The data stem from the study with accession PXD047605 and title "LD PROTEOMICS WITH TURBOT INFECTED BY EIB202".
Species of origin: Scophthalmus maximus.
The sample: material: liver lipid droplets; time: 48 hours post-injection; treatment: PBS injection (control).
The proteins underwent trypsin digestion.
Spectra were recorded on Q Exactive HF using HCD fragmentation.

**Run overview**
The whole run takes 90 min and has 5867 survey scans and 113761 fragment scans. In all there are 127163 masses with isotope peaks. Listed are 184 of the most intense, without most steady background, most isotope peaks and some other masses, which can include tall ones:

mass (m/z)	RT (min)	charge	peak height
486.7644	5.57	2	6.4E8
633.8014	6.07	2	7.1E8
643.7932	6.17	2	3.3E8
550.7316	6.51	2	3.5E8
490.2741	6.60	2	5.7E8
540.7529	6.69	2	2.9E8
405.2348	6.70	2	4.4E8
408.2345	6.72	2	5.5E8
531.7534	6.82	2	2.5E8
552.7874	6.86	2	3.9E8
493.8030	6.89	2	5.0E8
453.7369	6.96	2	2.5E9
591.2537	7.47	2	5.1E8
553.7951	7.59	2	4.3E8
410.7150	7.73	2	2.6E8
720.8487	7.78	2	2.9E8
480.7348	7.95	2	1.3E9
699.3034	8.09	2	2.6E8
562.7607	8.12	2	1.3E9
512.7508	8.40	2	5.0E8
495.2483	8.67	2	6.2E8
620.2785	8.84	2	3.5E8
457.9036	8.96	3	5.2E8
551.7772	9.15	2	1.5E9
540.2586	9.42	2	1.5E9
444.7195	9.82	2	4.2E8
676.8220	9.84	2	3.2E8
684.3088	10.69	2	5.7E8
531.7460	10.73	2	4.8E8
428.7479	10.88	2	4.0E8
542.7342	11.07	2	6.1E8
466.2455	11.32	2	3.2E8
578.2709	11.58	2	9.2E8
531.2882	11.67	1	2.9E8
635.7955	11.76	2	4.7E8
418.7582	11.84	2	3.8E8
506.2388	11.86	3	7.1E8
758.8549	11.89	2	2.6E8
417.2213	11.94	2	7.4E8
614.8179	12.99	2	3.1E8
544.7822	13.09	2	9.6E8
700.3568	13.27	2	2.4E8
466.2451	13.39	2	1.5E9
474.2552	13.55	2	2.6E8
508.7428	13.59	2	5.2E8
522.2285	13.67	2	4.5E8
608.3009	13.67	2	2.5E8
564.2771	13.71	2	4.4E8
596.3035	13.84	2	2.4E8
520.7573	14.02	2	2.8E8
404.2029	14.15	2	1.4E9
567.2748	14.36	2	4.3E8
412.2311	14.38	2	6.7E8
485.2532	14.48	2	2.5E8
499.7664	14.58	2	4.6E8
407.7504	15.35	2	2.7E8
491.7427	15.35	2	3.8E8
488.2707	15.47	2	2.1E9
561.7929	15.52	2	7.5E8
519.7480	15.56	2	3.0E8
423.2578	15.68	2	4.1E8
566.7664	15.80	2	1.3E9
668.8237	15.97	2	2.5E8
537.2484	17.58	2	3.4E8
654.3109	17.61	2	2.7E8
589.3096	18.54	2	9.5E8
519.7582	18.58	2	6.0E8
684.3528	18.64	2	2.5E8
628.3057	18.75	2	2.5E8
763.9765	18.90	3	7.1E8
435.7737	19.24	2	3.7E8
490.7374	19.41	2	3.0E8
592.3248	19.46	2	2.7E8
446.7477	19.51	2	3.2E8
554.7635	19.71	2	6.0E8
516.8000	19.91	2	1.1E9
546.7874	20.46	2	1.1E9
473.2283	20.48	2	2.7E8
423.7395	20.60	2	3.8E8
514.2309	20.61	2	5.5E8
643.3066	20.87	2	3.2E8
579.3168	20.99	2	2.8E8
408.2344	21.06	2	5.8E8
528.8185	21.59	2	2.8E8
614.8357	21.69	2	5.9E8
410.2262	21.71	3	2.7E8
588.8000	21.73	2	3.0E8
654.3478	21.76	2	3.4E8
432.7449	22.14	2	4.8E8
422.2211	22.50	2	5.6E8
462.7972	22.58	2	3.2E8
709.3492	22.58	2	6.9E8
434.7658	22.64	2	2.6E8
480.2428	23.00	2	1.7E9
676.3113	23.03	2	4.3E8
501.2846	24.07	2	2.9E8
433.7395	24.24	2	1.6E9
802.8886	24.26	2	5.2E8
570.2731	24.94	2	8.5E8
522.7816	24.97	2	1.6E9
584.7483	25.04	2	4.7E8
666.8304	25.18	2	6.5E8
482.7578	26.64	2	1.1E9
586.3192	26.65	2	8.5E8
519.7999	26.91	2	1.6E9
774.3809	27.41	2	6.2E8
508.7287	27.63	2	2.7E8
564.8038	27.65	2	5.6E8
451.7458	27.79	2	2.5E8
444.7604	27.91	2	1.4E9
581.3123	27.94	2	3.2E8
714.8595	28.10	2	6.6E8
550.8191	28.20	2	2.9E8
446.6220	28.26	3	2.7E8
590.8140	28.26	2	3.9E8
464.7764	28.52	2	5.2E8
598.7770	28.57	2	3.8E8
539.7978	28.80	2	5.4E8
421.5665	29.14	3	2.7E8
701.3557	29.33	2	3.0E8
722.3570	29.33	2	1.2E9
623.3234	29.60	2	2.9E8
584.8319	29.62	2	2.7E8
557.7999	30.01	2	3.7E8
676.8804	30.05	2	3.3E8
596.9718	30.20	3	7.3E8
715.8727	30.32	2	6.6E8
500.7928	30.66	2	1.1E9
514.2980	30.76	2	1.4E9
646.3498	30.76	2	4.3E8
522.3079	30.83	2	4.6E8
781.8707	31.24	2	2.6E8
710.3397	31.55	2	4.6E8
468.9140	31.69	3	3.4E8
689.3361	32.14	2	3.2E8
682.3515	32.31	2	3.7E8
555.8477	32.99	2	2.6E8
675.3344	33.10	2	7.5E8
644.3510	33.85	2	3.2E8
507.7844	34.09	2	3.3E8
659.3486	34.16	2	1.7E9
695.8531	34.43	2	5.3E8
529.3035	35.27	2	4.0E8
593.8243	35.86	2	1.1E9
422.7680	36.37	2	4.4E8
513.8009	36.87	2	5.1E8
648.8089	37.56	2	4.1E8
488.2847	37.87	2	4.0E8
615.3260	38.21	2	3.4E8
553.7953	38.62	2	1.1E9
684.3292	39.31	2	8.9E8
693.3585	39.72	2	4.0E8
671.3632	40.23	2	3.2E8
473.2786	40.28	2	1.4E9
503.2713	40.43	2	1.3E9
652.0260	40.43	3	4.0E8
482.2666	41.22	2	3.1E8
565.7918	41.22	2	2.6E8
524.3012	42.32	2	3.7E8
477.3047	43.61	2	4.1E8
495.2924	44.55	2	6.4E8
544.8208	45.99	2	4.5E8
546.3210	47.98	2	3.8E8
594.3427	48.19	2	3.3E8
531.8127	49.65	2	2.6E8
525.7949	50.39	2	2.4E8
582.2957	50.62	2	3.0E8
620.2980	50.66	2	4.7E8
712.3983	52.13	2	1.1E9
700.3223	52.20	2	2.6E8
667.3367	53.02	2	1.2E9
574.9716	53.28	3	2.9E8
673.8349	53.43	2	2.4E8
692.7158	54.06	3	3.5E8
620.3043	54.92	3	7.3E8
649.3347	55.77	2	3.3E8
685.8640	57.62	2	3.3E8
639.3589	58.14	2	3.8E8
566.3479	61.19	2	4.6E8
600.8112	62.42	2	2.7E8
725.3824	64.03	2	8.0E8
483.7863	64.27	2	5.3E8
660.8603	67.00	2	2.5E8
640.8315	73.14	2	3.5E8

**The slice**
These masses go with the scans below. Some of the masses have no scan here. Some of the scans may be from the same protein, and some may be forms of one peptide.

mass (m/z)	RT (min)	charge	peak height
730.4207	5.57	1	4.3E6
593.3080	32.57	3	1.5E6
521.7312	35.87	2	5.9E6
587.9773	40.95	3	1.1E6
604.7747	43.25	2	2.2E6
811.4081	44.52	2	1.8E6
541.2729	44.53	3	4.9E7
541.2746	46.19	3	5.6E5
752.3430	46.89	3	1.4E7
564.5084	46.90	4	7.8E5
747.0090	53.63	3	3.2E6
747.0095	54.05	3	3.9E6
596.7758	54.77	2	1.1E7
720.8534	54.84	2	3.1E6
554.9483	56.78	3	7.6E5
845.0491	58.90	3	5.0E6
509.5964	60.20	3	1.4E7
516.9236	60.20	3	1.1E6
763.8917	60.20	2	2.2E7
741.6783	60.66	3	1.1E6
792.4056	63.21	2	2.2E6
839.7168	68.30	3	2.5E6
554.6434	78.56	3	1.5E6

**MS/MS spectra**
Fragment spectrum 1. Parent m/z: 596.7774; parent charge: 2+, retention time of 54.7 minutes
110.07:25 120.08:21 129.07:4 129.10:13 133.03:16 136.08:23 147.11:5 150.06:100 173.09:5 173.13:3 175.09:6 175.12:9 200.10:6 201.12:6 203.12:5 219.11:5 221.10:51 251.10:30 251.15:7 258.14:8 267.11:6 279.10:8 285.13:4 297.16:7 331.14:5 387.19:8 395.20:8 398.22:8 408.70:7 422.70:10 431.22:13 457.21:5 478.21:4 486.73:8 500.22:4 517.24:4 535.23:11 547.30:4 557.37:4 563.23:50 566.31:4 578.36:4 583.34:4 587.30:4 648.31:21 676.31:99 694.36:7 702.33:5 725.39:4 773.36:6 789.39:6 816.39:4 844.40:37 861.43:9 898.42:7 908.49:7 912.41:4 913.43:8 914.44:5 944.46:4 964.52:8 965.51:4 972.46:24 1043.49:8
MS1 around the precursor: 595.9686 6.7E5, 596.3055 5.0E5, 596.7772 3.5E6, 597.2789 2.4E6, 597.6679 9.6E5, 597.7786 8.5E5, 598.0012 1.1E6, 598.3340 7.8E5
Putative IDs:
  DYFHLPAQAM (99%)
From: Kynurenine 3-monooxygenase (KMO, A0A2U9CD29)
Peak identities: 110.07 -> imm. H, 120.08 -> imm. F, 136.08 -> imm. Y, 150.06 -> y1, 200.10 -> internal AQ, 221.10 -> y2, 251.10 -> a2, 251.15 -> internal HL, 279.10 -> b2, 297.16 -> internal PAQ, 331.14 -> y3-H2O, 387.19 -> b6^2+, 398.22 -> internal FHL, 422.70 -> b7^2+, 486.73 -> b8^2+, 500.22 -> y5-NH3, 517.24 -> y5, 535.23 -> a4, 563.23 -> b4, 648.31 -> a5, 676.31 -> b5, 773.36 -> b6, 844.40 -> b7, 944.46 -> a8, 972.46 -> b8, 1043.49 -> b9

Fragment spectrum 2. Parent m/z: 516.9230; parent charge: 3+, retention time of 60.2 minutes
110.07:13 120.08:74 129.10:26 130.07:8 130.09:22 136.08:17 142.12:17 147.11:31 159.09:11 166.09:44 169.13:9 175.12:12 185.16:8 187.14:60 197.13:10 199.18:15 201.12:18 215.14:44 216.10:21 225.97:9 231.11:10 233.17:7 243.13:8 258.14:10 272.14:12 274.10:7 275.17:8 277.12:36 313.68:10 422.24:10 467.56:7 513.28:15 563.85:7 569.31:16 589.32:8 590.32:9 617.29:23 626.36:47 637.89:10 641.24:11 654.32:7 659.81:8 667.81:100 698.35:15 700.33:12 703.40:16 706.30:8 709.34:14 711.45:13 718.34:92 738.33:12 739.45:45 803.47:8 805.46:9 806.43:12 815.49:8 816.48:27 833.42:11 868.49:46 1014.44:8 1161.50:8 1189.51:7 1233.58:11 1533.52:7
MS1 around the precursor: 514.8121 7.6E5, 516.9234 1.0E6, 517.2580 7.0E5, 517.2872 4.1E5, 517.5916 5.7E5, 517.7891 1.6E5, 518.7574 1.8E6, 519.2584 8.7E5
Putative IDs:
  ITTGDEVIEFFQK + a sodium ion in place of a proton (+21.982 Da) (site open) (90%)
From: Kynurenine 3-monooxygenase (KMO, A0A2U9CD29)
Peak identities: 120.08 -> imm. F, 129.10 -> y1-H2O, 130.09 -> y1-NH3, 147.11 -> y1, 187.14 -> a2, 197.13 -> b2-H2O, 215.14 -> b2, 243.13 -> internal IE, 258.14 -> y2-NH3, 275.17 -> y2, 277.12 -> internal EF, 422.24 -> y3, 569.31 -> y4, 617.29 -> y10^2+, 667.81 -> y11^2+, 698.35 -> y5, 709.34 -> y12-H2O^2+, 718.34 -> y12^2+, 738.33 -> b7, 1233.58 -> y10

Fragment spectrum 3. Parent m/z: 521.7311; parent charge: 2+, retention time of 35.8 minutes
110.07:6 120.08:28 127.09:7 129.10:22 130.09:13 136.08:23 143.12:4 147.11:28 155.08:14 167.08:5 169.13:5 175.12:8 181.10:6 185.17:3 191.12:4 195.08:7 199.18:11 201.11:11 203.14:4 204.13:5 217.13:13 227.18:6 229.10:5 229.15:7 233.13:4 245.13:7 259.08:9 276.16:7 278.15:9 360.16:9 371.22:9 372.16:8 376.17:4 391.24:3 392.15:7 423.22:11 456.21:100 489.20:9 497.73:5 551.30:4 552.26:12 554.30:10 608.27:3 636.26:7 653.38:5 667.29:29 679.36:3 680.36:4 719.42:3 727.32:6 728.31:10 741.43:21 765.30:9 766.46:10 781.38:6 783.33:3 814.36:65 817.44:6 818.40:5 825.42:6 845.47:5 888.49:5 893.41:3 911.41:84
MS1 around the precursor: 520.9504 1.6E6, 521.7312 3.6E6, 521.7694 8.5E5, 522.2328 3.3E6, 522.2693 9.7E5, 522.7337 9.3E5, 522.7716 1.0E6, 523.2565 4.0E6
Putative IDs:
  MPFDEFEK (99%)
From: Kynurenine 3-monooxygenase (KMO, A0A2U9CD29)
Peak identities: 120.08 -> imm. F, 129.10 -> y1-H2O, 130.09 -> y1-NH3, 147.11 -> y1, 201.11 -> a2, 217.13 -> internal PF-CO, 229.10 -> b2, 245.13 -> internal PF, 276.16 -> y2, 360.16 -> internal PFD, 376.17 -> b3, 392.15 -> internal FDE, 423.22 -> y3, 456.21 -> y7^2+, 489.20 -> internal PFDE, 552.26 -> y4, 636.26 -> internal PFDEF, 667.29 -> y5, 814.36 -> y6, 893.41 -> y7-H2O, 911.41 -> y7

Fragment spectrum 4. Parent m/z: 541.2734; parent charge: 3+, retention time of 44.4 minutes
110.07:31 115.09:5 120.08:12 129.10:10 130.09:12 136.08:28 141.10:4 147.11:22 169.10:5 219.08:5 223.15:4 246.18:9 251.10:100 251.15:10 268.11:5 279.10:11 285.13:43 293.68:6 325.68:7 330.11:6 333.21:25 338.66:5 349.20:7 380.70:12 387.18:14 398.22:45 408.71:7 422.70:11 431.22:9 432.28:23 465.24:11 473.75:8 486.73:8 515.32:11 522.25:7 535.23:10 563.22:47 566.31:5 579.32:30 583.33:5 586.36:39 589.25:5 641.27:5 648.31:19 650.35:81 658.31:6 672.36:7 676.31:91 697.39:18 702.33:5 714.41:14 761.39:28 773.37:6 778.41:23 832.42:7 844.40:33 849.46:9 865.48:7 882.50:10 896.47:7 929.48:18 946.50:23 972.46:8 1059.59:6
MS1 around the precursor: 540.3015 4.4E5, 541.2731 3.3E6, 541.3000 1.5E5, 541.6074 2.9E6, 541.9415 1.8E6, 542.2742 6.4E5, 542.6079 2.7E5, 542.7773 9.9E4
Compared with scan 1, the neutral mass is about 429.26 Da heavier. Recurring here: scan 1's b4, b5, b6, b6^2+, b7, b7^2+, b8 and b8^2+. Moved by the same mass: scan 1's y1 to 579.32 (y5 here), y2 to 650.35 (y6 here), y5 to 946.50 (y9 here).
Putative IDs:
  DYFHLPAQAM[Oxidation]VSVK (99%)
From: Kynurenine 3-monooxygenase (KMO, A0A2U9CD29)
Peak identities: 110.07 -> imm. H, 120.08 -> imm. F, 129.10 -> y1-H2O, 130.09 -> y1-NH3, 136.08 -> imm. Y, 141.10 -> internal PA-CO, 147.11 -> y1, 169.10 -> internal PA, 219.08 -> internal AM[Oxidation], 223.15 -> internal HL-CO, 246.18 -> y2, 251.10 -> a2, 251.15 -> internal HL, 279.10 -> b2, 285.13 -> internal FH, 293.68 -> y6-CH4SO^2+, 325.68 -> y6^2+, 333.21 -> y3, 338.66 -> b5^2+, 380.70 -> y7-H2O^2+, 387.18 -> b6^2+, 398.22 -> internal FHL, 422.70 -> b7^2+, 432.28 -> y4, 465.24 -> y9-NH3^2+, 473.75 -> y9^2+, 486.73 -> b8^2+, 515.32 -> y5-CH4SO, 522.25 -> b9^2+, 535.23 -> a4, 563.22 -> b4, 579.32 -> y5, 586.36 -> y6-CH4SO, 648.31 -> a5, 650.35 -> y6, 672.36 -> y12^2+, 676.31 -> b5, 714.41 -> y7-CH4SO, 761.39 -> y7-NH3, 773.37 -> b6, 778.41 -> y7, 832.42 -> y8-NH3, 844.40 -> b7, 849.46 -> y8, 882.50 -> y9-CH4SO, 929.48 -> y9-NH3, 946.50 -> y9, 972.46 -> b8, 1059.59 -> y10

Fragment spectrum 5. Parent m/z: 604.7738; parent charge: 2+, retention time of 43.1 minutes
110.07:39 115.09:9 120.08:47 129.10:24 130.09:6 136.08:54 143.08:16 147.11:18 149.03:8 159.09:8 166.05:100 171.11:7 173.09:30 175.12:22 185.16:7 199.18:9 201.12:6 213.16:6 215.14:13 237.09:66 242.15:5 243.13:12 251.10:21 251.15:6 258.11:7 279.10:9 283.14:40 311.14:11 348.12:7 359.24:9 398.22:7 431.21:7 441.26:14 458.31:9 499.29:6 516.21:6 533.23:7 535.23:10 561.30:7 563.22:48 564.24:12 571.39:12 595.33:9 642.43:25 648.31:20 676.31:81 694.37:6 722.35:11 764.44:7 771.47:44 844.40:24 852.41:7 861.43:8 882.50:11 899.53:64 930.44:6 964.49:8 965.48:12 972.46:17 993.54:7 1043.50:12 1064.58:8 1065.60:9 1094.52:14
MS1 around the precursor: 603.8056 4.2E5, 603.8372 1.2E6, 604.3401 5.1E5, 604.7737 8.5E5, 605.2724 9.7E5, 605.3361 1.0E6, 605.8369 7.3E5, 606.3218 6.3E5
Against scan 1, the neutral mass is about 15.99 Da heavier. Shared peaks include that scan's b2, b4, b5, b7, b8 and b9. Shifted by that mass: scan 1's y1 to 166.05, y2 to 237.09.
Putative IDs:
  DYFHLPAQAM[Oxidation] (99%)
From: Kynurenine 3-monooxygenase (KMO, A0A2U9CD29)
Peak identities: 110.07 -> imm. H, 120.08 -> imm. F, 136.08 -> imm. Y, 166.05 -> y1, 173.09 -> y2-CH4SO, 237.09 -> y2, 251.10 -> a2, 251.15 -> internal HL, 279.10 -> b2, 283.14 -> internal YF-CO, 311.14 -> internal YF, 348.12 -> y3-NH3, 398.22 -> internal FHL, 516.21 -> y5-NH3, 535.23 -> a4, 563.22 -> b4, 648.31 -> a5, 676.31 -> b5, 844.40 -> b7, 972.46 -> b8, 1043.50 -> b9

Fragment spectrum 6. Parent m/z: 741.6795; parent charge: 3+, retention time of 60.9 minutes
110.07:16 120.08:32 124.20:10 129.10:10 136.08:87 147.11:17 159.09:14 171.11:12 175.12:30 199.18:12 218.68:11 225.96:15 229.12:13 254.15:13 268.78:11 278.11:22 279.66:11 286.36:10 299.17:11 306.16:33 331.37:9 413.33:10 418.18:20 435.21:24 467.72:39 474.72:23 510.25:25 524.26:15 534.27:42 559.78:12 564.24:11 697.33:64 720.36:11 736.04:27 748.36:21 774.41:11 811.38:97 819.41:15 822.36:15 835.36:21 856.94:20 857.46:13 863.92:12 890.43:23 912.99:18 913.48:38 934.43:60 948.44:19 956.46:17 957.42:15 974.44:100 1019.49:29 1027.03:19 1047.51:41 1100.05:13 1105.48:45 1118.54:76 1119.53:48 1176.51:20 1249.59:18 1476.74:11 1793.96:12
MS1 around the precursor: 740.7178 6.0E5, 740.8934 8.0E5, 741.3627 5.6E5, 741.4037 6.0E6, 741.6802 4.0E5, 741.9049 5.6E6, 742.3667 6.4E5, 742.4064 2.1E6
Putative IDs:
  VPDDHAIADLAMYNYVEMR (99%)
From: Kynurenine 3-monooxygenase (KMO, A0A2U9CD29)
Peak identities: 110.07 -> imm. H, 136.08 -> imm. Y, 175.12 -> y1, 278.11 -> internal YN, 306.16 -> y2, 435.21 -> y3, 467.72 -> b9^2+, 524.26 -> b10^2+, 534.27 -> y4, 559.78 -> b11^2+, 564.24 -> b5, 697.33 -> y5, 748.36 -> b7, 811.38 -> y6, 819.41 -> b8, 934.43 -> b9, 956.46 -> y16^2+, 957.42 -> y7-NH3, 974.44 -> y7, 1047.51 -> b10, 1105.48 -> y8, 1118.54 -> b11, 1176.51 -> y9, 1249.59 -> b12

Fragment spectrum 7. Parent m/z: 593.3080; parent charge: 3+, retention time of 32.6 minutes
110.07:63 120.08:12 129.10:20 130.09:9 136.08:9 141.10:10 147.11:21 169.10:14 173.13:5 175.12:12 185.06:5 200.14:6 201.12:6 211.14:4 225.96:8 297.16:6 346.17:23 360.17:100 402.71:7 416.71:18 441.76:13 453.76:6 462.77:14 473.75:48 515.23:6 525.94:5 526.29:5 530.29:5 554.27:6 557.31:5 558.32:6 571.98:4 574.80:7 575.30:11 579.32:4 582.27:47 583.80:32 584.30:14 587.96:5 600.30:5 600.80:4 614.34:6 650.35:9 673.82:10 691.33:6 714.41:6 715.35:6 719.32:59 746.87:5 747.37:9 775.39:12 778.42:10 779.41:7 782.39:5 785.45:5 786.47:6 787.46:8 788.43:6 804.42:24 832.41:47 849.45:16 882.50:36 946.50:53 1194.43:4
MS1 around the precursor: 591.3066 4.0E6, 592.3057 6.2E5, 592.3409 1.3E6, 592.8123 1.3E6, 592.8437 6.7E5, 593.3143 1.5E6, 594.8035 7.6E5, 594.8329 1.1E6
Relative to scan 4, this peptide measures about 156.10 Da heavier. Shared peaks include that scan's y1, y5, y6, y7, y8, y9 and y9^2+. Shifted by that mass, divided by the ion's charge: that scan's b4 to 719.32 (b5 here), b5 to 832.41 (b6 here), b5^2+ to 416.71 (b6^2+ here), b9^2+ to 600.30 (b10^2+ here).
Putative IDs:
  RDYFHLPAQAM[Oxidation]VSVK (99%)
From: Kynurenine 3-monooxygenase (KMO, A0A2U9CD29)
Peak identities: 110.07 -> imm. H, 120.08 -> imm. F, 129.10 -> y1-H2O, 130.09 -> y1-NH3, 136.08 -> imm. Y, 141.10 -> internal PA-CO, 147.11 -> y1, 169.10 -> internal PA, 211.14 -> internal LP, 297.16 -> internal PAQ, 360.17 -> b5^2+, 416.71 -> b6^2+, 441.76 -> y9-CH4SO^2+, 473.75 -> y9^2+, 530.29 -> y10^2+, 554.27 -> a4, 571.98 -> prec-CH4SO^3+, 579.32 -> y5, 582.27 -> b4, 600.30 -> b10^2+, 650.35 -> y6, 673.82 -> b11^2+, 691.33 -> a5, 714.41 -> y7-CH4SO, 719.32 -> b5, 778.42 -> y7, 804.42 -> a6, 832.41 -> b6, 849.45 -> y8, 882.50 -> y9-CH4SO, 946.50 -> y9

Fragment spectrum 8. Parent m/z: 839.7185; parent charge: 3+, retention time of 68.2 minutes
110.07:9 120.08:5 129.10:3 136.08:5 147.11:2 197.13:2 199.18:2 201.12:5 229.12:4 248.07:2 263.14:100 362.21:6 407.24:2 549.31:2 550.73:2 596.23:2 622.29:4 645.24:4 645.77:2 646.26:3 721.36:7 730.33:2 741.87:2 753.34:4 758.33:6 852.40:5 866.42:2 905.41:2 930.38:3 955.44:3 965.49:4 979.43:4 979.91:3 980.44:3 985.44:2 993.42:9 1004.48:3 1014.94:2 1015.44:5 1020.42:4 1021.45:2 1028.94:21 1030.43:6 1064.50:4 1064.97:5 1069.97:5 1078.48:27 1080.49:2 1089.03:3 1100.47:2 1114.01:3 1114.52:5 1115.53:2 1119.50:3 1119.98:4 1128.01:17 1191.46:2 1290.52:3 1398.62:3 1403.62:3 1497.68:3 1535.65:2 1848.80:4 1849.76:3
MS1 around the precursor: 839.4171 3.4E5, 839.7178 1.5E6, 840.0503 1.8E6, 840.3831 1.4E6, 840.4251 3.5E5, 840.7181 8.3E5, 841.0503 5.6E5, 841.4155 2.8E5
Putative IDs:
  C[Carbamidomethyl]SPYHIGDTC[Carbamidomethyl]VLMGDAAHAVVPF (99%)
From: Kynurenine 3-monooxygenase (KMO, A0A2U9CD29)
Peak identities: 110.07 -> imm. H, 120.08 -> imm. F, 136.08 -> imm. Y, 197.13 -> internal VP, 248.07 -> b2, 263.14 -> y2, 362.21 -> y3, 407.24 -> internal HAVV, 596.23 -> b10^2+, 645.24 -> b5, 645.77 -> b11^2+, 730.33 -> a6, 758.33 -> b6, 930.38 -> b8, 965.49 -> y10-H2O, 993.42 -> b18^2+, 1028.94 -> b19^2+, 1078.48 -> b20^2+, 1114.52 -> y11, 1128.01 -> b21^2+, 1191.46 -> b10, 1290.52 -> b11, 1403.62 -> b12, 1848.80 -> b17

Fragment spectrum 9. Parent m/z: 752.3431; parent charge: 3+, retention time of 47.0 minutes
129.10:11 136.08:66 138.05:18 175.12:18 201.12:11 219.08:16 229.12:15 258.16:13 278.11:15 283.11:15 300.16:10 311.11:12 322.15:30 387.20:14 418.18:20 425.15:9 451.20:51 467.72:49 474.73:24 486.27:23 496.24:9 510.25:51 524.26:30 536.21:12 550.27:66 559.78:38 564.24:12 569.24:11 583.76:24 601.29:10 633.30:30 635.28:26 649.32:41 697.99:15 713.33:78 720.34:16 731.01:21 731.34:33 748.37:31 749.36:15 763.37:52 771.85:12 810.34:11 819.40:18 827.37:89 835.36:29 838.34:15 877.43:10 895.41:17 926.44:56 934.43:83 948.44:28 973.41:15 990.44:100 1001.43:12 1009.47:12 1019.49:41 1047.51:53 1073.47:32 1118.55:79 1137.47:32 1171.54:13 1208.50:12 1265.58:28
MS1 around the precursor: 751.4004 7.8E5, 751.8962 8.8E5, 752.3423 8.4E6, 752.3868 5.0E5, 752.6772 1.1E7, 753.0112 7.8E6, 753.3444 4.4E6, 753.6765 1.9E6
Compared with scan 6, this peptide measures about 31.99 Da heavier. Shared peaks include that scan's b8, b9, b9^2+, b10, b10^2+, b11, b11^2+ and y1. Shifted by that mass: scan 6's y8 to 1137.47, y9 to 1208.50.
Putative IDs:
  VPDDHAIADLAM[Oxidation]YNYVEM[Oxidation]R (99%)
From: Kynurenine 3-monooxygenase (KMO, A0A2U9CD29)
Peak identities: 136.08 -> imm. Y, 175.12 -> y1, 201.12 -> internal DL-CO, 219.08 -> internal AM[Oxidation], 229.12 -> internal DL, 258.16 -> y2-CH4SO, 278.11 -> internal YN, 283.11 -> internal M[Oxidation]Y-CO, 300.16 -> internal IAD, 311.11 -> internal M[Oxidation]Y, 322.15 -> y2, 387.20 -> y3-CH4SO, 425.15 -> internal M[Oxidation]YN, 451.20 -> y3, 467.72 -> b9^2+, 486.27 -> y4-CH4SO, 524.26 -> b10^2+, 536.21 -> internal PDDHA, 550.27 -> y4, 559.78 -> b11^2+, 564.24 -> b5, 569.24 -> y8^2+, 633.30 -> b12^2+, 635.28 -> b6, 713.33 -> y5, 731.01 -> prec-CH4SO^3+, 731.34 -> prec-CH4SO^3+ isotope, 748.37 -> b7, 763.37 -> y6-CH4SO, 771.85 -> b14^2+, 810.34 -> y6-NH3, 819.40 -> b8, 827.37 -> y6, 926.44 -> y7-CH4SO, 934.43 -> b9, 973.41 -> y7-NH3, 990.44 -> y7, 1047.51 -> b10, 1073.47 -> y8-CH4SO, 1118.55 -> b11, 1137.47 -> y8, 1208.50 -> y9, 1265.58 -> b12

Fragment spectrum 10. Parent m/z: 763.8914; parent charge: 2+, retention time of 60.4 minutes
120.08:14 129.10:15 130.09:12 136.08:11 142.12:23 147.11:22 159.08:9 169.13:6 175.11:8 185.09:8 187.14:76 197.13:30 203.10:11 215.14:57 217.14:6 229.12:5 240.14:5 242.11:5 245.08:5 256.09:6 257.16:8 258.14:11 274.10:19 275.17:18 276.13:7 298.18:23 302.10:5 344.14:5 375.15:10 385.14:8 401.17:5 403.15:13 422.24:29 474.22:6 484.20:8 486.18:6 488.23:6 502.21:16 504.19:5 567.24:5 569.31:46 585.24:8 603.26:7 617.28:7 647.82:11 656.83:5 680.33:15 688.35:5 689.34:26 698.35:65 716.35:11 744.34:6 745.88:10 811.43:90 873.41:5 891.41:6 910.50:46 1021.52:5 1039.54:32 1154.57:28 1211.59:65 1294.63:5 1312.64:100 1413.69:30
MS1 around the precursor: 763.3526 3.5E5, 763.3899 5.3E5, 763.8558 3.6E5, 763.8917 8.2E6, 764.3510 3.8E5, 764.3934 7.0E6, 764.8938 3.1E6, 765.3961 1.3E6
Compared with scan 2, this peptide measures about 21.98 Da lighter. The peaks in common include that scan's b2, y1, y2, y3, y4 and y5. Shifted by that mass, divided by the ion's charge: that scan's b7 to 716.35, y10 to 1211.59, y11^2+ to 656.83.
Putative IDs:
  ITTGDEVIEFFQK (99%)
From: Kynurenine 3-monooxygenase (KMO, A0A2U9CD29)
Peak identities: 120.08 -> imm. F, 129.10 -> y1-H2O, 130.09 -> y1-NH3, 147.11 -> y1, 159.08 -> internal TG, 185.09 -> internal TT-H2O, 187.14 -> a2, 197.13 -> b2-H2O, 203.10 -> internal TT, 215.14 -> b2, 229.12 -> internal EV, 245.08 -> internal DE, 256.09 -> internal TGD-H2O, 257.16 -> y2-H2O, 258.14 -> y2-NH3, 274.10 -> internal TGD, 275.17 -> y2, 276.13 -> internal FQ, 298.18 -> b3-H2O, 302.10 -> internal GDE, 344.14 -> internal DEV, 375.15 -> internal TTGD, 401.17 -> internal GDEV, 403.15 -> internal TGDE, 422.24 -> y3, 488.23 -> b5, 569.31 -> y4, 617.28 -> b6, 647.82 -> y11-H2O^2+, 656.83 -> y11^2+, 688.35 -> a7, 698.35 -> y5, 716.35 -> b7, 811.43 -> y6, 910.50 -> y7, 1039.54 -> y8, 1154.57 -> y9, 1211.59 -> y10, 1294.63 -> y11-H2O, 1312.64 -> y11, 1413.69 -> y12

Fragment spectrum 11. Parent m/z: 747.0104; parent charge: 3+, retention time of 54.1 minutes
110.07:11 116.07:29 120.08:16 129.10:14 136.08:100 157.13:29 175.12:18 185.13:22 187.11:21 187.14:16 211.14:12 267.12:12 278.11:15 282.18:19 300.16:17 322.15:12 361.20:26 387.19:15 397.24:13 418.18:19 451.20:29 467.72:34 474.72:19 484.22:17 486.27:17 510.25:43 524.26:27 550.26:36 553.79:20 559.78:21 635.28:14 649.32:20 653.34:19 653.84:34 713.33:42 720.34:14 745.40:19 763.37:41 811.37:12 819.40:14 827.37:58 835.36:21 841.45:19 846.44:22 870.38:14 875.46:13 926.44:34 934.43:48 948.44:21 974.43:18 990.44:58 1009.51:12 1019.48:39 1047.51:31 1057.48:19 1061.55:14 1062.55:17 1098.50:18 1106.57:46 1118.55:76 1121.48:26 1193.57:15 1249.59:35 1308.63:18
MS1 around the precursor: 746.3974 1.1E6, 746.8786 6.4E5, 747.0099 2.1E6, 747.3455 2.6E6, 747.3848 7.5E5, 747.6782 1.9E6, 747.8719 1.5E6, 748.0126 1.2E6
Against scan 9, the neutral mass is about 16.00 Da lighter. The peaks in common include scan 9's b11^2+, y1, y2, y3, y4, y5, y6 and y7. Shifted by that mass: scan 9's b12 to 1249.59, y8 to 1121.48.
Putative IDs:
  VPDDHAIADLAMYNYVEM[Oxidation]R (99%)
From: Kynurenine 3-monooxygenase (KMO, A0A2U9CD29)
Peak identities: 110.07 -> imm. H, 136.08 -> imm. Y, 157.13 -> internal AI-CO, 175.12 -> y1, 185.13 -> internal AI, 278.11 -> internal YN, 300.16 -> internal IAD, 322.15 -> y2, 451.20 -> y3, 467.72 -> b9^2+, 486.27 -> y4-CH4SO, 524.26 -> b10^2+, 550.26 -> y4, 559.78 -> b11^2+, 635.28 -> b6, 713.33 -> y5, 763.37 -> y6-CH4SO, 819.40 -> b8, 827.37 -> y6, 926.44 -> y7-CH4SO, 934.43 -> b9, 990.44 -> y7, 1047.51 -> b10, 1057.48 -> y8-CH4SO, 1118.55 -> b11, 1121.48 -> y8, 1249.59 -> b12

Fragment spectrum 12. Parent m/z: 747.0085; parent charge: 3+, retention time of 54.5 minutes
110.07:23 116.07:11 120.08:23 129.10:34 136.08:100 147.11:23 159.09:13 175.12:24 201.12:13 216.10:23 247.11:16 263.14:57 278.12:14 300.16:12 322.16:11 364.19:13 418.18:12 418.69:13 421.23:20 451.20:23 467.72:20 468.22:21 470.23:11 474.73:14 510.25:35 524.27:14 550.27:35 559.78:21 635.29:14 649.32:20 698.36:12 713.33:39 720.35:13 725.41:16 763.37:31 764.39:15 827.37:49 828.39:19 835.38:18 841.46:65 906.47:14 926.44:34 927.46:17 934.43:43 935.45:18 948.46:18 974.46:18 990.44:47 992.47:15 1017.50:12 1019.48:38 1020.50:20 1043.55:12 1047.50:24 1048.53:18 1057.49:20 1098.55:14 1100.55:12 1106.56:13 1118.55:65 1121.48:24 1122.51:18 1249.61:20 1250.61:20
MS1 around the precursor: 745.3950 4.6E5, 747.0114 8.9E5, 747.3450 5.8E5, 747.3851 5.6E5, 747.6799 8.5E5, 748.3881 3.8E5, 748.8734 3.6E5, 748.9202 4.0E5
The same precursor as scan 11 and at about the same time. Recurring here: that scan's y1, y2, y3, y4, y5, y6, y7 and y8.
Putative IDs:
  VPDDHAIADLAMYNYVEM[Oxidation]R (99%)
From: Kynurenine 3-monooxygenase (KMO, A0A2U9CD29)
Peak identities: 110.07 -> imm. H, 136.08 -> imm. Y, 175.12 -> y1, 263.14 -> internal YV, 278.12 -> internal YN, 300.16 -> internal IAD, 322.16 -> y2, 451.20 -> y3, 467.72 -> b9^2+, 524.27 -> b10^2+, 550.27 -> y4, 559.78 -> b11^2+, 635.29 -> b6, 713.33 -> y5, 763.37 -> y6-CH4SO, 827.37 -> y6, 926.44 -> y7-CH4SO, 934.43 -> b9, 990.44 -> y7, 1047.50 -> b10, 1100.55 -> b11-H2O, 1118.55 -> b11, 1121.48 -> y8, 1249.61 -> b12, 1250.61 -> b12 isotope

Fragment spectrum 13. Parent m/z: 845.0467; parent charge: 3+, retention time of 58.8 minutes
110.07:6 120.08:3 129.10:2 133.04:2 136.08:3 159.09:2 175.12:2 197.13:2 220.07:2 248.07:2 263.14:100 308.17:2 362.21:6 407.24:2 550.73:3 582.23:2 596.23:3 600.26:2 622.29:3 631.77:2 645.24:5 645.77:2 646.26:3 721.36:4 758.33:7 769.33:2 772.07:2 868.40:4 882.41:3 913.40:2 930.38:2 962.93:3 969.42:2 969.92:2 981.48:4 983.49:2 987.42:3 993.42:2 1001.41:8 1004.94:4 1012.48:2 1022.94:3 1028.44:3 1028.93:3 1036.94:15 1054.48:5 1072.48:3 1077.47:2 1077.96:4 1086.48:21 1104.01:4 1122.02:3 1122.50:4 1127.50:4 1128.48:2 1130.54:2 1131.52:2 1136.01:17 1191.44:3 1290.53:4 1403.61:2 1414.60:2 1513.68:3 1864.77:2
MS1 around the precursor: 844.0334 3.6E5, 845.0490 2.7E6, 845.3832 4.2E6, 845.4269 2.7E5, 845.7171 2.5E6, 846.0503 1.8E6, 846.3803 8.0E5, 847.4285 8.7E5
Against scan 8, the neutral mass is about 15.98 Da heavier. Recurring here: scan 8's b8, b10, b10^2+, b11, b11^2+, b12, y2 and y3. Shifted by that mass, divided by the ion's charge: scan 8's b17 to 1864.77, b18^2+ to 1001.41, b19^2+ to 1036.94, b20^2+ to 1086.48, b21^2+ to 1136.01.
Putative IDs:
  C[Carbamidomethyl]SPYHIGDTC[Carbamidomethyl]VLM[Oxidation]GDAAHAVVPF (99%)
From: Kynurenine 3-monooxygenase (KMO, A0A2U9CD29)
Peak identities: 110.07 -> imm. H, 120.08 -> imm. F, 133.04 -> a1, 136.08 -> imm. Y, 197.13 -> internal VP, 220.07 -> a2, 248.07 -> b2, 263.14 -> y2, 308.17 -> internal HIG, 362.21 -> y3, 407.24 -> internal HAVV, 596.23 -> b10^2+, 645.24 -> b5, 645.77 -> b11^2+, 758.33 -> b6, 930.38 -> b8, 983.49 -> y10, 1001.41 -> b18^2+, 1036.94 -> b19^2+, 1077.47 -> b20-H2O^2+, 1077.96 -> b20-H2O^2+ isotope, 1086.48 -> b20^2+, 1130.54 -> y11, 1136.01 -> b21^2+, 1191.44 -> b10, 1290.53 -> b11, 1403.61 -> b12, 1864.77 -> b17

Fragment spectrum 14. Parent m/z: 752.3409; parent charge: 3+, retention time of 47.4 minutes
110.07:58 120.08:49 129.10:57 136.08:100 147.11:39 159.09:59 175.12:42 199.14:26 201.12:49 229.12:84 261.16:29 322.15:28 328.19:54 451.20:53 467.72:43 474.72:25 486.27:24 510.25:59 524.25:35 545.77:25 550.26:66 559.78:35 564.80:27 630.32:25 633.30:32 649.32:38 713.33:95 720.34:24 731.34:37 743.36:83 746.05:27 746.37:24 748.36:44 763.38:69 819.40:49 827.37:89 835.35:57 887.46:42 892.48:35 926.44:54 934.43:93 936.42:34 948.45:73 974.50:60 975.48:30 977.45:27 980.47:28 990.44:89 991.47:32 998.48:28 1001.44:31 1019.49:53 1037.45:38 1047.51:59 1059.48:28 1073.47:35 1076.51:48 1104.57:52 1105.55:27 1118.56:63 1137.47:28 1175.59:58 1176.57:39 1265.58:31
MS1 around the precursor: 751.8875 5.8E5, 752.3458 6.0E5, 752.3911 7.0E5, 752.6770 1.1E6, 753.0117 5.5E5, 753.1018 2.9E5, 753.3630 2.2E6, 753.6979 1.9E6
Same precursor as scan 9 and at about the same time. The peaks in common include that scan's y1, y2, y3, y4, y5, y6, y7 and y8.
Putative IDs:
  VPDDHAIADLAM[Oxidation]YNYVEM[Oxidation]R (99%)
From: Kynurenine 3-monooxygenase (KMO, A0A2U9CD29)
Peak identities: 110.07 -> imm. H, 136.08 -> imm. Y, 175.12 -> y1, 322.15 -> y2, 451.20 -> y3, 467.72 -> b9^2+, 486.27 -> y4-CH4SO, 524.25 -> b10^2+, 550.26 -> y4, 559.78 -> b11^2+, 633.30 -> b12^2+, 713.33 -> y5, 748.36 -> b7, 763.38 -> y6-CH4SO, 819.40 -> b8, 827.37 -> y6, 926.44 -> y7-CH4SO, 934.43 -> b9, 990.44 -> y7, 1047.51 -> b10, 1073.47 -> y8-CH4SO, 1118.56 -> b11, 1137.47 -> y8, 1265.58 -> b12

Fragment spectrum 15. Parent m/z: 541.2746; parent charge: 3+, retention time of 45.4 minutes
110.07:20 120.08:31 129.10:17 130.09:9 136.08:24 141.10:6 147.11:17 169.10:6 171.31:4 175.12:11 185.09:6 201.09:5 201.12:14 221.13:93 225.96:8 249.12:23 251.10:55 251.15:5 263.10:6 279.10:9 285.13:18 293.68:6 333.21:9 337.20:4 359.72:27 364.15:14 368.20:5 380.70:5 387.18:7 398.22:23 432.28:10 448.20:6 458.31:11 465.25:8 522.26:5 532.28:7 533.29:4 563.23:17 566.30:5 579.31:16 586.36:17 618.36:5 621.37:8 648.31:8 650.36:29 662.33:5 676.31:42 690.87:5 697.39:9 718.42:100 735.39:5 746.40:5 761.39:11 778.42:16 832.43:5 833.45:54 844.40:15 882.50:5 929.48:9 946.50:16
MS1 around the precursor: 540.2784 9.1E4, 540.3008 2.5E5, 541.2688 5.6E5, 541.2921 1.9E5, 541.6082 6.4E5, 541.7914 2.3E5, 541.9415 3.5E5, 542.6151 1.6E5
The same precursor as scan 4. The peaks in common include scan 4's b7, y1, y3, y4, y5, y6, y7 and y9.
Putative IDs:
  DYFHLPAQAM[Oxidation]VSVK (99%)
From: Kynurenine 3-monooxygenase (KMO, A0A2U9CD29)
Peak identities: 110.07 -> imm. H, 120.08 -> imm. F, 129.10 -> y1-H2O, 130.09 -> y1-NH3, 136.08 -> imm. Y, 141.10 -> internal PA-CO, 147.11 -> y1, 169.10 -> internal PA, 251.10 -> a2, 251.15 -> internal HL, 279.10 -> b2, 285.13 -> internal FH, 333.21 -> y3, 380.70 -> y7-H2O^2+, 387.18 -> b6^2+, 398.22 -> internal FHL, 432.28 -> y4, 448.20 -> internal YFH, 465.25 -> y9-NH3^2+, 563.23 -> b4, 579.31 -> y5, 586.36 -> y6-CH4SO, 648.31 -> a5, 650.36 -> y6, 676.31 -> b5, 761.39 -> y7-NH3, 778.42 -> y7, 832.43 -> y8-NH3, 844.40 -> b7, 929.48 -> y9-NH3, 946.50 -> y9
Probable co-eluting peptide: TFDPYAIVR (2+), giving 175.12 -> y1, 249.12 -> b2, 364.15 -> b3, 458.31 -> y4, 621.37 -> y5, 718.42 -> y6, 833.45 -> y7

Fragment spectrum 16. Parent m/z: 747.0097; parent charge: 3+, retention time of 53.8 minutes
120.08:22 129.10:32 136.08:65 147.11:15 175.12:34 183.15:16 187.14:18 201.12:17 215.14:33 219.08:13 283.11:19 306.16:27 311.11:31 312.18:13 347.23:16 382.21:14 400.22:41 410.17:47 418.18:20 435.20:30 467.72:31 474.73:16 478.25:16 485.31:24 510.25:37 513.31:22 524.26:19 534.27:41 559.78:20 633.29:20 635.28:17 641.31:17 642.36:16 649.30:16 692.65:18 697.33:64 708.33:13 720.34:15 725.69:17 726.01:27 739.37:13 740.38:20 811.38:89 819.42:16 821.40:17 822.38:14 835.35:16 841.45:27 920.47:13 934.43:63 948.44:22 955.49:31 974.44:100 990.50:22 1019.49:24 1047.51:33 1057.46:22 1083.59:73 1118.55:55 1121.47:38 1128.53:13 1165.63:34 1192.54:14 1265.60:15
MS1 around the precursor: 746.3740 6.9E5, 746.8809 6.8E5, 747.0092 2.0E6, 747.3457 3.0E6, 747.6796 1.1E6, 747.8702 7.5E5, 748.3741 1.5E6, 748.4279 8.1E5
The same precursor as scan 11 and at about the same time. A modification may sit on another residue here, which would move the fragments between the two sites. The peaks in common include scan 11's b9, b9^2+, b10, b10^2+, b11, b11^2+, y1 and y8.
Putative IDs:
  VPDDHAIADLAM[Oxidation]YNYVEMR (99%)
From: Kynurenine 3-monooxygenase (KMO, A0A2U9CD29)
Peak identities: 136.08 -> imm. Y, 175.12 -> y1, 219.08 -> internal AM[Oxidation], 283.11 -> internal M[Oxidation]Y-CO, 306.16 -> y2, 311.11 -> internal M[Oxidation]Y, 435.20 -> y3, 467.72 -> b9^2+, 524.26 -> b10^2+, 534.27 -> y4, 559.78 -> b11^2+, 633.29 -> b12^2+, 635.28 -> b6, 649.30 -> internal PDDHAI, 697.33 -> y5, 811.38 -> y6, 934.43 -> b9, 974.44 -> y7, 1047.51 -> b10, 1118.55 -> b11, 1121.47 -> y8, 1265.60 -> b12

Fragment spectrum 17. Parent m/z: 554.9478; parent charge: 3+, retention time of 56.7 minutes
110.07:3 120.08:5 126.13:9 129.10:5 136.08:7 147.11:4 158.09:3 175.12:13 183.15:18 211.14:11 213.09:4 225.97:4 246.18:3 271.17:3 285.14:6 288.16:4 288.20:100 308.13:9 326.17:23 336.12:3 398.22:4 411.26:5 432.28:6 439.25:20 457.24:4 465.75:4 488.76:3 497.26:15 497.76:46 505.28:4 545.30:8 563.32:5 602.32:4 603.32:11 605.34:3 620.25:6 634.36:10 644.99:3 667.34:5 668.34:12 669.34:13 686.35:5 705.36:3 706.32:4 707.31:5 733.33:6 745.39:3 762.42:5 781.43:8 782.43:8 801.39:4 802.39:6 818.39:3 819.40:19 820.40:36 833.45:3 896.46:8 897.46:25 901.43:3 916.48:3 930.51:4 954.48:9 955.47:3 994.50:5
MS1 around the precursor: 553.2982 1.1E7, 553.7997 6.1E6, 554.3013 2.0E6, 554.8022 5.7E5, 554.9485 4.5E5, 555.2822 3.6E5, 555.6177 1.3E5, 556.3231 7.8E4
Against scan 4, this peptide measures about 41.02 Da heavier. Shared peaks include that scan's y1, y2 and y4.
Putative IDs:
  [Carbamidomethyl]-DYFHLPAQAMVSVK (60%)
  DYFH[Carbamidomethyl]LPAQAMVSVK (5%)
From: Kynurenine 3-monooxygenase (KMO, A0A2U9CD29), if the peptide is right
Peak identities for the leading candidate: 110.07 -> imm. H, 120.08 -> imm. F, 129.10 -> y1-H2O, 136.08 -> imm. Y, 147.11 -> y1, 246.18 -> y2, 308.13 -> a2, 336.12 -> b2, 432.28 -> y4, 457.24 -> y9-NH3^2+, 465.75 -> y9^2+, 563.32 -> y5, 620.25 -> b4, 634.36 -> y6, 733.33 -> b5, 745.39 -> y7-NH3, 762.42 -> y7, 833.45 -> y8, 901.43 -> b7, 930.51 -> y9

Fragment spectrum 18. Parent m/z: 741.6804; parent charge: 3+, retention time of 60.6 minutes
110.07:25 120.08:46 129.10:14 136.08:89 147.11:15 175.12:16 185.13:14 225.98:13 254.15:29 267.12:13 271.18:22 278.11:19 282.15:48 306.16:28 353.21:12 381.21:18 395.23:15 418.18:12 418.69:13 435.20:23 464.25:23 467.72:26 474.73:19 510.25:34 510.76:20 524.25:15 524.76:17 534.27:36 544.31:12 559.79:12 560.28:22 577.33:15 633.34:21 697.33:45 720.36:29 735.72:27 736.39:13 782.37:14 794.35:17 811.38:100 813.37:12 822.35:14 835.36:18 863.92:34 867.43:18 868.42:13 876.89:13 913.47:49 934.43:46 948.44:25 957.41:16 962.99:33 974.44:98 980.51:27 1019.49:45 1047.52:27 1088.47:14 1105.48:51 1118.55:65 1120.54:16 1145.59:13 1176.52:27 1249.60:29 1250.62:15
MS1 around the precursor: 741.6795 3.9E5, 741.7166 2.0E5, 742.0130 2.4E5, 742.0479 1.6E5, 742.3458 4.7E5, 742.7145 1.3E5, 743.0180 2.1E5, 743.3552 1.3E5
Same precursor as scan 6 and at about the same time. The peaks in common include that scan's y2, y3, y4, y5, y6, y7, y8 and y9.
Putative IDs:
  VPDDHAIADLAMYNYVEMR (99%)
From: Kynurenine 3-monooxygenase (KMO, A0A2U9CD29)
Peak identities: 110.07 -> imm. H, 136.08 -> imm. Y, 175.12 -> y1, 185.13 -> internal AI, 278.11 -> internal YN, 306.16 -> y2, 435.20 -> y3, 467.72 -> b9^2+, 524.25 -> b10^2+, 524.76 -> b10^2+ isotope, 534.27 -> y4, 697.33 -> y5, 794.35 -> y6-NH3, 811.38 -> y6, 934.43 -> b9, 957.41 -> y7-NH3, 974.44 -> y7, 1047.52 -> b10, 1105.48 -> y8, 1118.55 -> b11, 1176.52 -> y9, 1249.60 -> b12

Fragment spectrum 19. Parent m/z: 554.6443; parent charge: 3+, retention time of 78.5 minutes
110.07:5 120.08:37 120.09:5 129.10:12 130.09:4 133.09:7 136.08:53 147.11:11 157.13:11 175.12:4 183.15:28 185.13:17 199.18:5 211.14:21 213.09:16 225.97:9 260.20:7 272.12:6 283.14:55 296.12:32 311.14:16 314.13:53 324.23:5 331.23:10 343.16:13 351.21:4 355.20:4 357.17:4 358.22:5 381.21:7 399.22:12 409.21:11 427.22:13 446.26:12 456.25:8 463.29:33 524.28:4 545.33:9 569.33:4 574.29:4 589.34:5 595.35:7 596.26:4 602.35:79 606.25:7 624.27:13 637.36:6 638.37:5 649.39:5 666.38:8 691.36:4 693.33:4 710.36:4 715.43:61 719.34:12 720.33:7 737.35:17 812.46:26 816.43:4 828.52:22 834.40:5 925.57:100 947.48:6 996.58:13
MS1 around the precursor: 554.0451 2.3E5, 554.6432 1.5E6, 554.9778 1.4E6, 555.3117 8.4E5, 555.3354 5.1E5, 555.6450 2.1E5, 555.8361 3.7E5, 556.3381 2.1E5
Putative IDs:
  YFPDTIPLIGVDALK (99%)
From: Kynurenine 3-monooxygenase (KMO, A0A2U9CD29)
Peak identities: 120.08 -> imm. F, 129.10 -> y1-H2O, 130.09 -> y1-NH3, 136.08 -> imm. Y, 147.11 -> y1, 157.13 -> internal AL-CO, 183.15 -> internal IP-CO, 185.13 -> internal AL, 211.14 -> internal IP, 213.09 -> internal PD, 260.20 -> y2, 272.12 -> internal GVD, 283.14 -> a2, 296.12 -> internal PDT-H2O, 311.14 -> b2, 314.13 -> internal PDT, 324.23 -> internal IPL, 331.23 -> y3, 343.16 -> internal GVDA, 358.22 -> y7^2+, 399.22 -> internal VDAL, 427.22 -> internal PDTI, 446.26 -> y4, 463.29 -> y9^2+, 545.33 -> y5, 602.35 -> y6, 606.25 -> b5-H2O, 624.27 -> b5, 715.43 -> y7, 719.34 -> b6-H2O, 737.35 -> b6, 828.52 -> y8, 834.40 -> b7, 925.57 -> y9, 947.48 -> b8

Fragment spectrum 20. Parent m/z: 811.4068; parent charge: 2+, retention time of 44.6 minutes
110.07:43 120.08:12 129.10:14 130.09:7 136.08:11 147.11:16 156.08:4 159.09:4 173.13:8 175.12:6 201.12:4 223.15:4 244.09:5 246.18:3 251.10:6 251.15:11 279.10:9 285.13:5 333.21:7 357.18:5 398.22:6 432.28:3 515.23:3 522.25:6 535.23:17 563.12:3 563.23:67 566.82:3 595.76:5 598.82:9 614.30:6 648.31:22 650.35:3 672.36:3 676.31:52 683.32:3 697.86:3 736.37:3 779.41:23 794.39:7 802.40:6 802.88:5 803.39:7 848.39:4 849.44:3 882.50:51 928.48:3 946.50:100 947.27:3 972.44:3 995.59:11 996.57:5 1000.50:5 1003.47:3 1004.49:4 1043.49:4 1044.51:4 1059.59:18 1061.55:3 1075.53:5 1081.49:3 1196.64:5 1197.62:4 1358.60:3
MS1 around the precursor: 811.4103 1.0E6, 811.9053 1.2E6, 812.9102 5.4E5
Same neutral mass as scan 4, at another charge and at about the same time. The peaks in common include that scan's y2, y3, y4, y6, y8, y9, y10 and y12^2+.
Putative IDs:
  DYFHLPAQAM[Oxidation]VSVK (99%)
From: Kynurenine 3-monooxygenase (KMO, A0A2U9CD29)
Peak identities: 110.07 -> imm. H, 120.08 -> imm. F, 129.10 -> y1-H2O, 130.09 -> y1-NH3, 136.08 -> imm. Y, 147.11 -> y1, 223.15 -> internal HL-CO, 246.18 -> y2, 251.10 -> a2, 251.15 -> internal HL, 279.10 -> b2, 285.13 -> internal FH, 333.21 -> y3, 398.22 -> internal FHL, 432.28 -> y4, 515.23 -> internal PAQAM[Oxidation], 522.25 -> b9^2+, 535.23 -> a4, 563.23 -> b4, 566.82 -> y11-CH4SO^2+, 595.76 -> b10^2+, 598.82 -> y11^2+, 614.30 -> internal PAQAM[Oxidation]V, 648.31 -> a5, 650.35 -> y6, 672.36 -> y12^2+, 676.31 -> b5, 802.40 -> prec-H2O^2+, 802.88 -> prec-NH3^2+, 803.39 -> prec-NH3^2+ isotope, 849.44 -> y8, 882.50 -> y9-CH4SO, 928.48 -> y9-H2O, 946.50 -> y9, 972.44 -> b8, 1043.49 -> b9, 1059.59 -> y10, 1196.64 -> y11, 1358.60 -> b12-H2O

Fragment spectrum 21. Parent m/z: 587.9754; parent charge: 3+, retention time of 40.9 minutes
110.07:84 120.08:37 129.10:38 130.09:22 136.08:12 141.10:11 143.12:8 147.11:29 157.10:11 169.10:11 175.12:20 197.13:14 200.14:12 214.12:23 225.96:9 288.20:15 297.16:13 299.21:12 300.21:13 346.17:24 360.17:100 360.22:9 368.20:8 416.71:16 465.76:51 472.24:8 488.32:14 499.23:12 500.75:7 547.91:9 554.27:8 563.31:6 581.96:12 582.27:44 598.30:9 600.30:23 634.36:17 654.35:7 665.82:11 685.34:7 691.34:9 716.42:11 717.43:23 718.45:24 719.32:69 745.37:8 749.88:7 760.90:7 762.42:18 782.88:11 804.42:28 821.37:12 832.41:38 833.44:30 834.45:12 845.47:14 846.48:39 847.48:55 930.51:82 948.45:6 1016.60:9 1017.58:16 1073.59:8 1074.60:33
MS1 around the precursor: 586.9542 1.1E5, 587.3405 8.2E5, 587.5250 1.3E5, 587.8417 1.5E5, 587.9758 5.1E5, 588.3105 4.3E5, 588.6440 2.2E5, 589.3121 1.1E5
Against scan 7, the neutral mass is about 16.00 Da lighter. The peaks in common include scan 7's b4, b5, b5^2+, b6, b6^2+, b10^2+ and y1. Shifted by that mass, divided by the ion's charge: scan 7's b11^2+ to 665.82, y5 to 563.31, y6 to 634.36, y7 to 762.42, y9 to 930.51.
Putative IDs:
  RDYFHLPAQAMVSVK (99%)
From: Kynurenine 3-monooxygenase (KMO, A0A2U9CD29)
Peak identities: 110.07 -> imm. H, 120.08 -> imm. F, 129.10 -> y1-H2O, 130.09 -> y1-NH3, 136.08 -> imm. Y, 141.10 -> internal PA-CO, 147.11 -> y1, 169.10 -> internal PA, 297.16 -> internal PAQ, 360.17 -> b5^2+, 416.71 -> b6^2+, 465.76 -> y9^2+, 499.23 -> internal PAQAM, 500.75 -> b8^2+, 554.27 -> a4, 563.31 -> y5, 581.96 -> prec-H2O^3+, 582.27 -> b4, 598.30 -> internal PAQAMV, 600.30 -> b10^2+, 634.36 -> y6, 665.82 -> b11^2+, 719.32 -> b5, 749.88 -> b13-H2O^2+, 762.42 -> y7, 804.42 -> a6, 832.41 -> b6, 930.51 -> y9

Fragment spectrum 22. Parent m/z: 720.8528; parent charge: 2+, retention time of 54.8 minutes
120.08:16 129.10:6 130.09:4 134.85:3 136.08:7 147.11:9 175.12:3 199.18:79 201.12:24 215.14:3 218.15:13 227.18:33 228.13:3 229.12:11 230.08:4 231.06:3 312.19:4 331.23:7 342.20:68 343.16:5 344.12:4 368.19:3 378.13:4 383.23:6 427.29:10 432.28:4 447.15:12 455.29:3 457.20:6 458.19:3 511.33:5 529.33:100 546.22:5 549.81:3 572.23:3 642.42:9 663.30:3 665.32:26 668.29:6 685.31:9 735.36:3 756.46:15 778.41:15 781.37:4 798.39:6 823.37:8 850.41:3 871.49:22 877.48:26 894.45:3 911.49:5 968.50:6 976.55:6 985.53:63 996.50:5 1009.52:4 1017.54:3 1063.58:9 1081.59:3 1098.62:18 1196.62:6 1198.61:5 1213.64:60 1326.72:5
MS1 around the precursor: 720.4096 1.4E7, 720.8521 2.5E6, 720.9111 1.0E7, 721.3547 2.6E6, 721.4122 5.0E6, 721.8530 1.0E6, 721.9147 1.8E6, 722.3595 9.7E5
Putative IDs:
  DDFSVVLPEYTR (99%)
From: Kynurenine 3-monooxygenase (KMO, A0A2U9CD29)
Peak identities: 120.08 -> imm. F, 136.08 -> imm. Y, 175.12 -> y1, 231.06 -> b2, 378.13 -> b3, 447.15 -> b4-H2O, 546.22 -> b5-H2O, 663.30 -> b6, 665.32 -> y5, 778.41 -> y6, 877.48 -> y7, 976.55 -> y8, 1063.58 -> y9

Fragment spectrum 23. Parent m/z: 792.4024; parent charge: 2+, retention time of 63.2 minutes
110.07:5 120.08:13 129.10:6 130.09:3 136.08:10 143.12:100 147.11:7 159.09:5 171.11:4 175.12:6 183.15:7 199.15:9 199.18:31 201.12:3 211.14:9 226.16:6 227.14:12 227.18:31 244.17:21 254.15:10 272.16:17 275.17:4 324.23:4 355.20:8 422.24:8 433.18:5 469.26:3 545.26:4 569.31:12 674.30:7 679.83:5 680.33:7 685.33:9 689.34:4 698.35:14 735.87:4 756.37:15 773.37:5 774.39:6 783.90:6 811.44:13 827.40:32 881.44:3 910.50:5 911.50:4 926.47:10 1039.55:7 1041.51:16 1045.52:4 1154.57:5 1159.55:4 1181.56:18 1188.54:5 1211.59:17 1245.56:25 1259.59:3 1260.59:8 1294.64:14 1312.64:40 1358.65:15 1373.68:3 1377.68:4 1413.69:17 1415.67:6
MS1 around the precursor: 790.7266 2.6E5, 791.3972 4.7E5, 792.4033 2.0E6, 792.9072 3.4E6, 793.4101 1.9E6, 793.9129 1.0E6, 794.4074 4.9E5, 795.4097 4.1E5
Compared with scan 10, the neutral mass is about 57.02 Da heavier. Recurring here: that scan's y5, y6, y7, y8, y9, y10, y11 and y12. Shifted by that mass: that scan's b2 to 272.16, b5 to 545.26, b6 to 674.30, b7 to 773.37.
Putative IDs:
  [Carbamidomethyl]-ITTGDEVIEFFQK (85%)
From: Kynurenine 3-monooxygenase (KMO, A0A2U9CD29)
Peak identities: 120.08 -> imm. F, 129.10 -> y1-H2O, 130.09 -> y1-NH3, 143.12 -> a1, 147.11 -> y1, 171.11 -> b1, 244.17 -> a2, 254.15 -> b2-H2O, 272.16 -> b2, 275.17 -> y2, 355.20 -> b3-H2O, 422.24 -> y3, 545.26 -> b5, 569.31 -> y4, 674.30 -> b6, 698.35 -> y5, 773.37 -> b7, 811.44 -> y6, 910.50 -> y7, 1039.55 -> y8, 1154.57 -> y9, 1211.59 -> y10, 1294.64 -> y11-H2O, 1312.64 -> y11, 1413.69 -> y12

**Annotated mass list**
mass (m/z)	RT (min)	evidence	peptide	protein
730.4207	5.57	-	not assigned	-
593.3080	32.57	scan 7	RDYFHLPAQAM[Oxidation]VSVK	KMO
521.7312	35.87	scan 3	MPFDEFEK	KMO
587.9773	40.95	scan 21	RDYFHLPAQAMVSVK	KMO
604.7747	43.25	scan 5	DYFHLPAQAM[Oxidation]	KMO
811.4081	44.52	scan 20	DYFHLPAQAM[Oxidation]VSVK	KMO
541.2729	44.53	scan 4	DYFHLPAQAM[Oxidation]VSVK	KMO
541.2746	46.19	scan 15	DYFHLPAQAM[Oxidation]VSVK	KMO
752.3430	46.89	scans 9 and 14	VPDDHAIADLAM[Oxidation]YNYVEM[Oxidation]R	KMO
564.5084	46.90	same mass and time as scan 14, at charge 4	VPDDHAIADLAM[Oxidation]YNYVEM[Oxidation]R	KMO
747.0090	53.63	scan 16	VPDDHAIADLAM[Oxidation]YNYVEMR	KMO
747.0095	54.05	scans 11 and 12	VPDDHAIADLAMYNYVEM[Oxidation]R	KMO
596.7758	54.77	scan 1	DYFHLPAQAM	KMO
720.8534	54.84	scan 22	DDFSVVLPEYTR	KMO
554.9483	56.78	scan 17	[Carbamidomethyl]-DYFHLPAQAMVSVK (uncertain)	KMO, if the peptide is right
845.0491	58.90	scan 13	C[Carbamidomethyl]SPYHIGDTC[Carbamidomethyl]VLM[Oxidation]GDAAHAVVPF	KMO
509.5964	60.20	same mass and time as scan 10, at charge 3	ITTGDEVIEFFQK	KMO
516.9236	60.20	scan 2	ITTGDEVIEFFQK with a sodium ion in place of a proton (+21.982 Da); the site is not settled	KMO
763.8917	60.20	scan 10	ITTGDEVIEFFQK	KMO
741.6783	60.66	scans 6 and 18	VPDDHAIADLAMYNYVEMR	KMO
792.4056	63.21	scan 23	[Carbamidomethyl]-ITTGDEVIEFFQK	KMO
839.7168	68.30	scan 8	C[Carbamidomethyl]SPYHIGDTC[Carbamidomethyl]VLMGDAAHAVVPF	KMO
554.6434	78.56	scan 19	YFPDTIPLIGVDALK	KMO

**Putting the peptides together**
- Scans 1, 2, 3, 4, 5, 6, 7, 8, 9, 10, 11, 12, 13, 14, 15, 16, 18, 19, 20, 21, 22 and 23: 9 peptides of Kynurenine 3-monooxygenase (KMO, A0A2U9CD29). These scans cover residues 242-315, 339-350 and 353-371 of its 471 residues. Scan 17 may belong here too.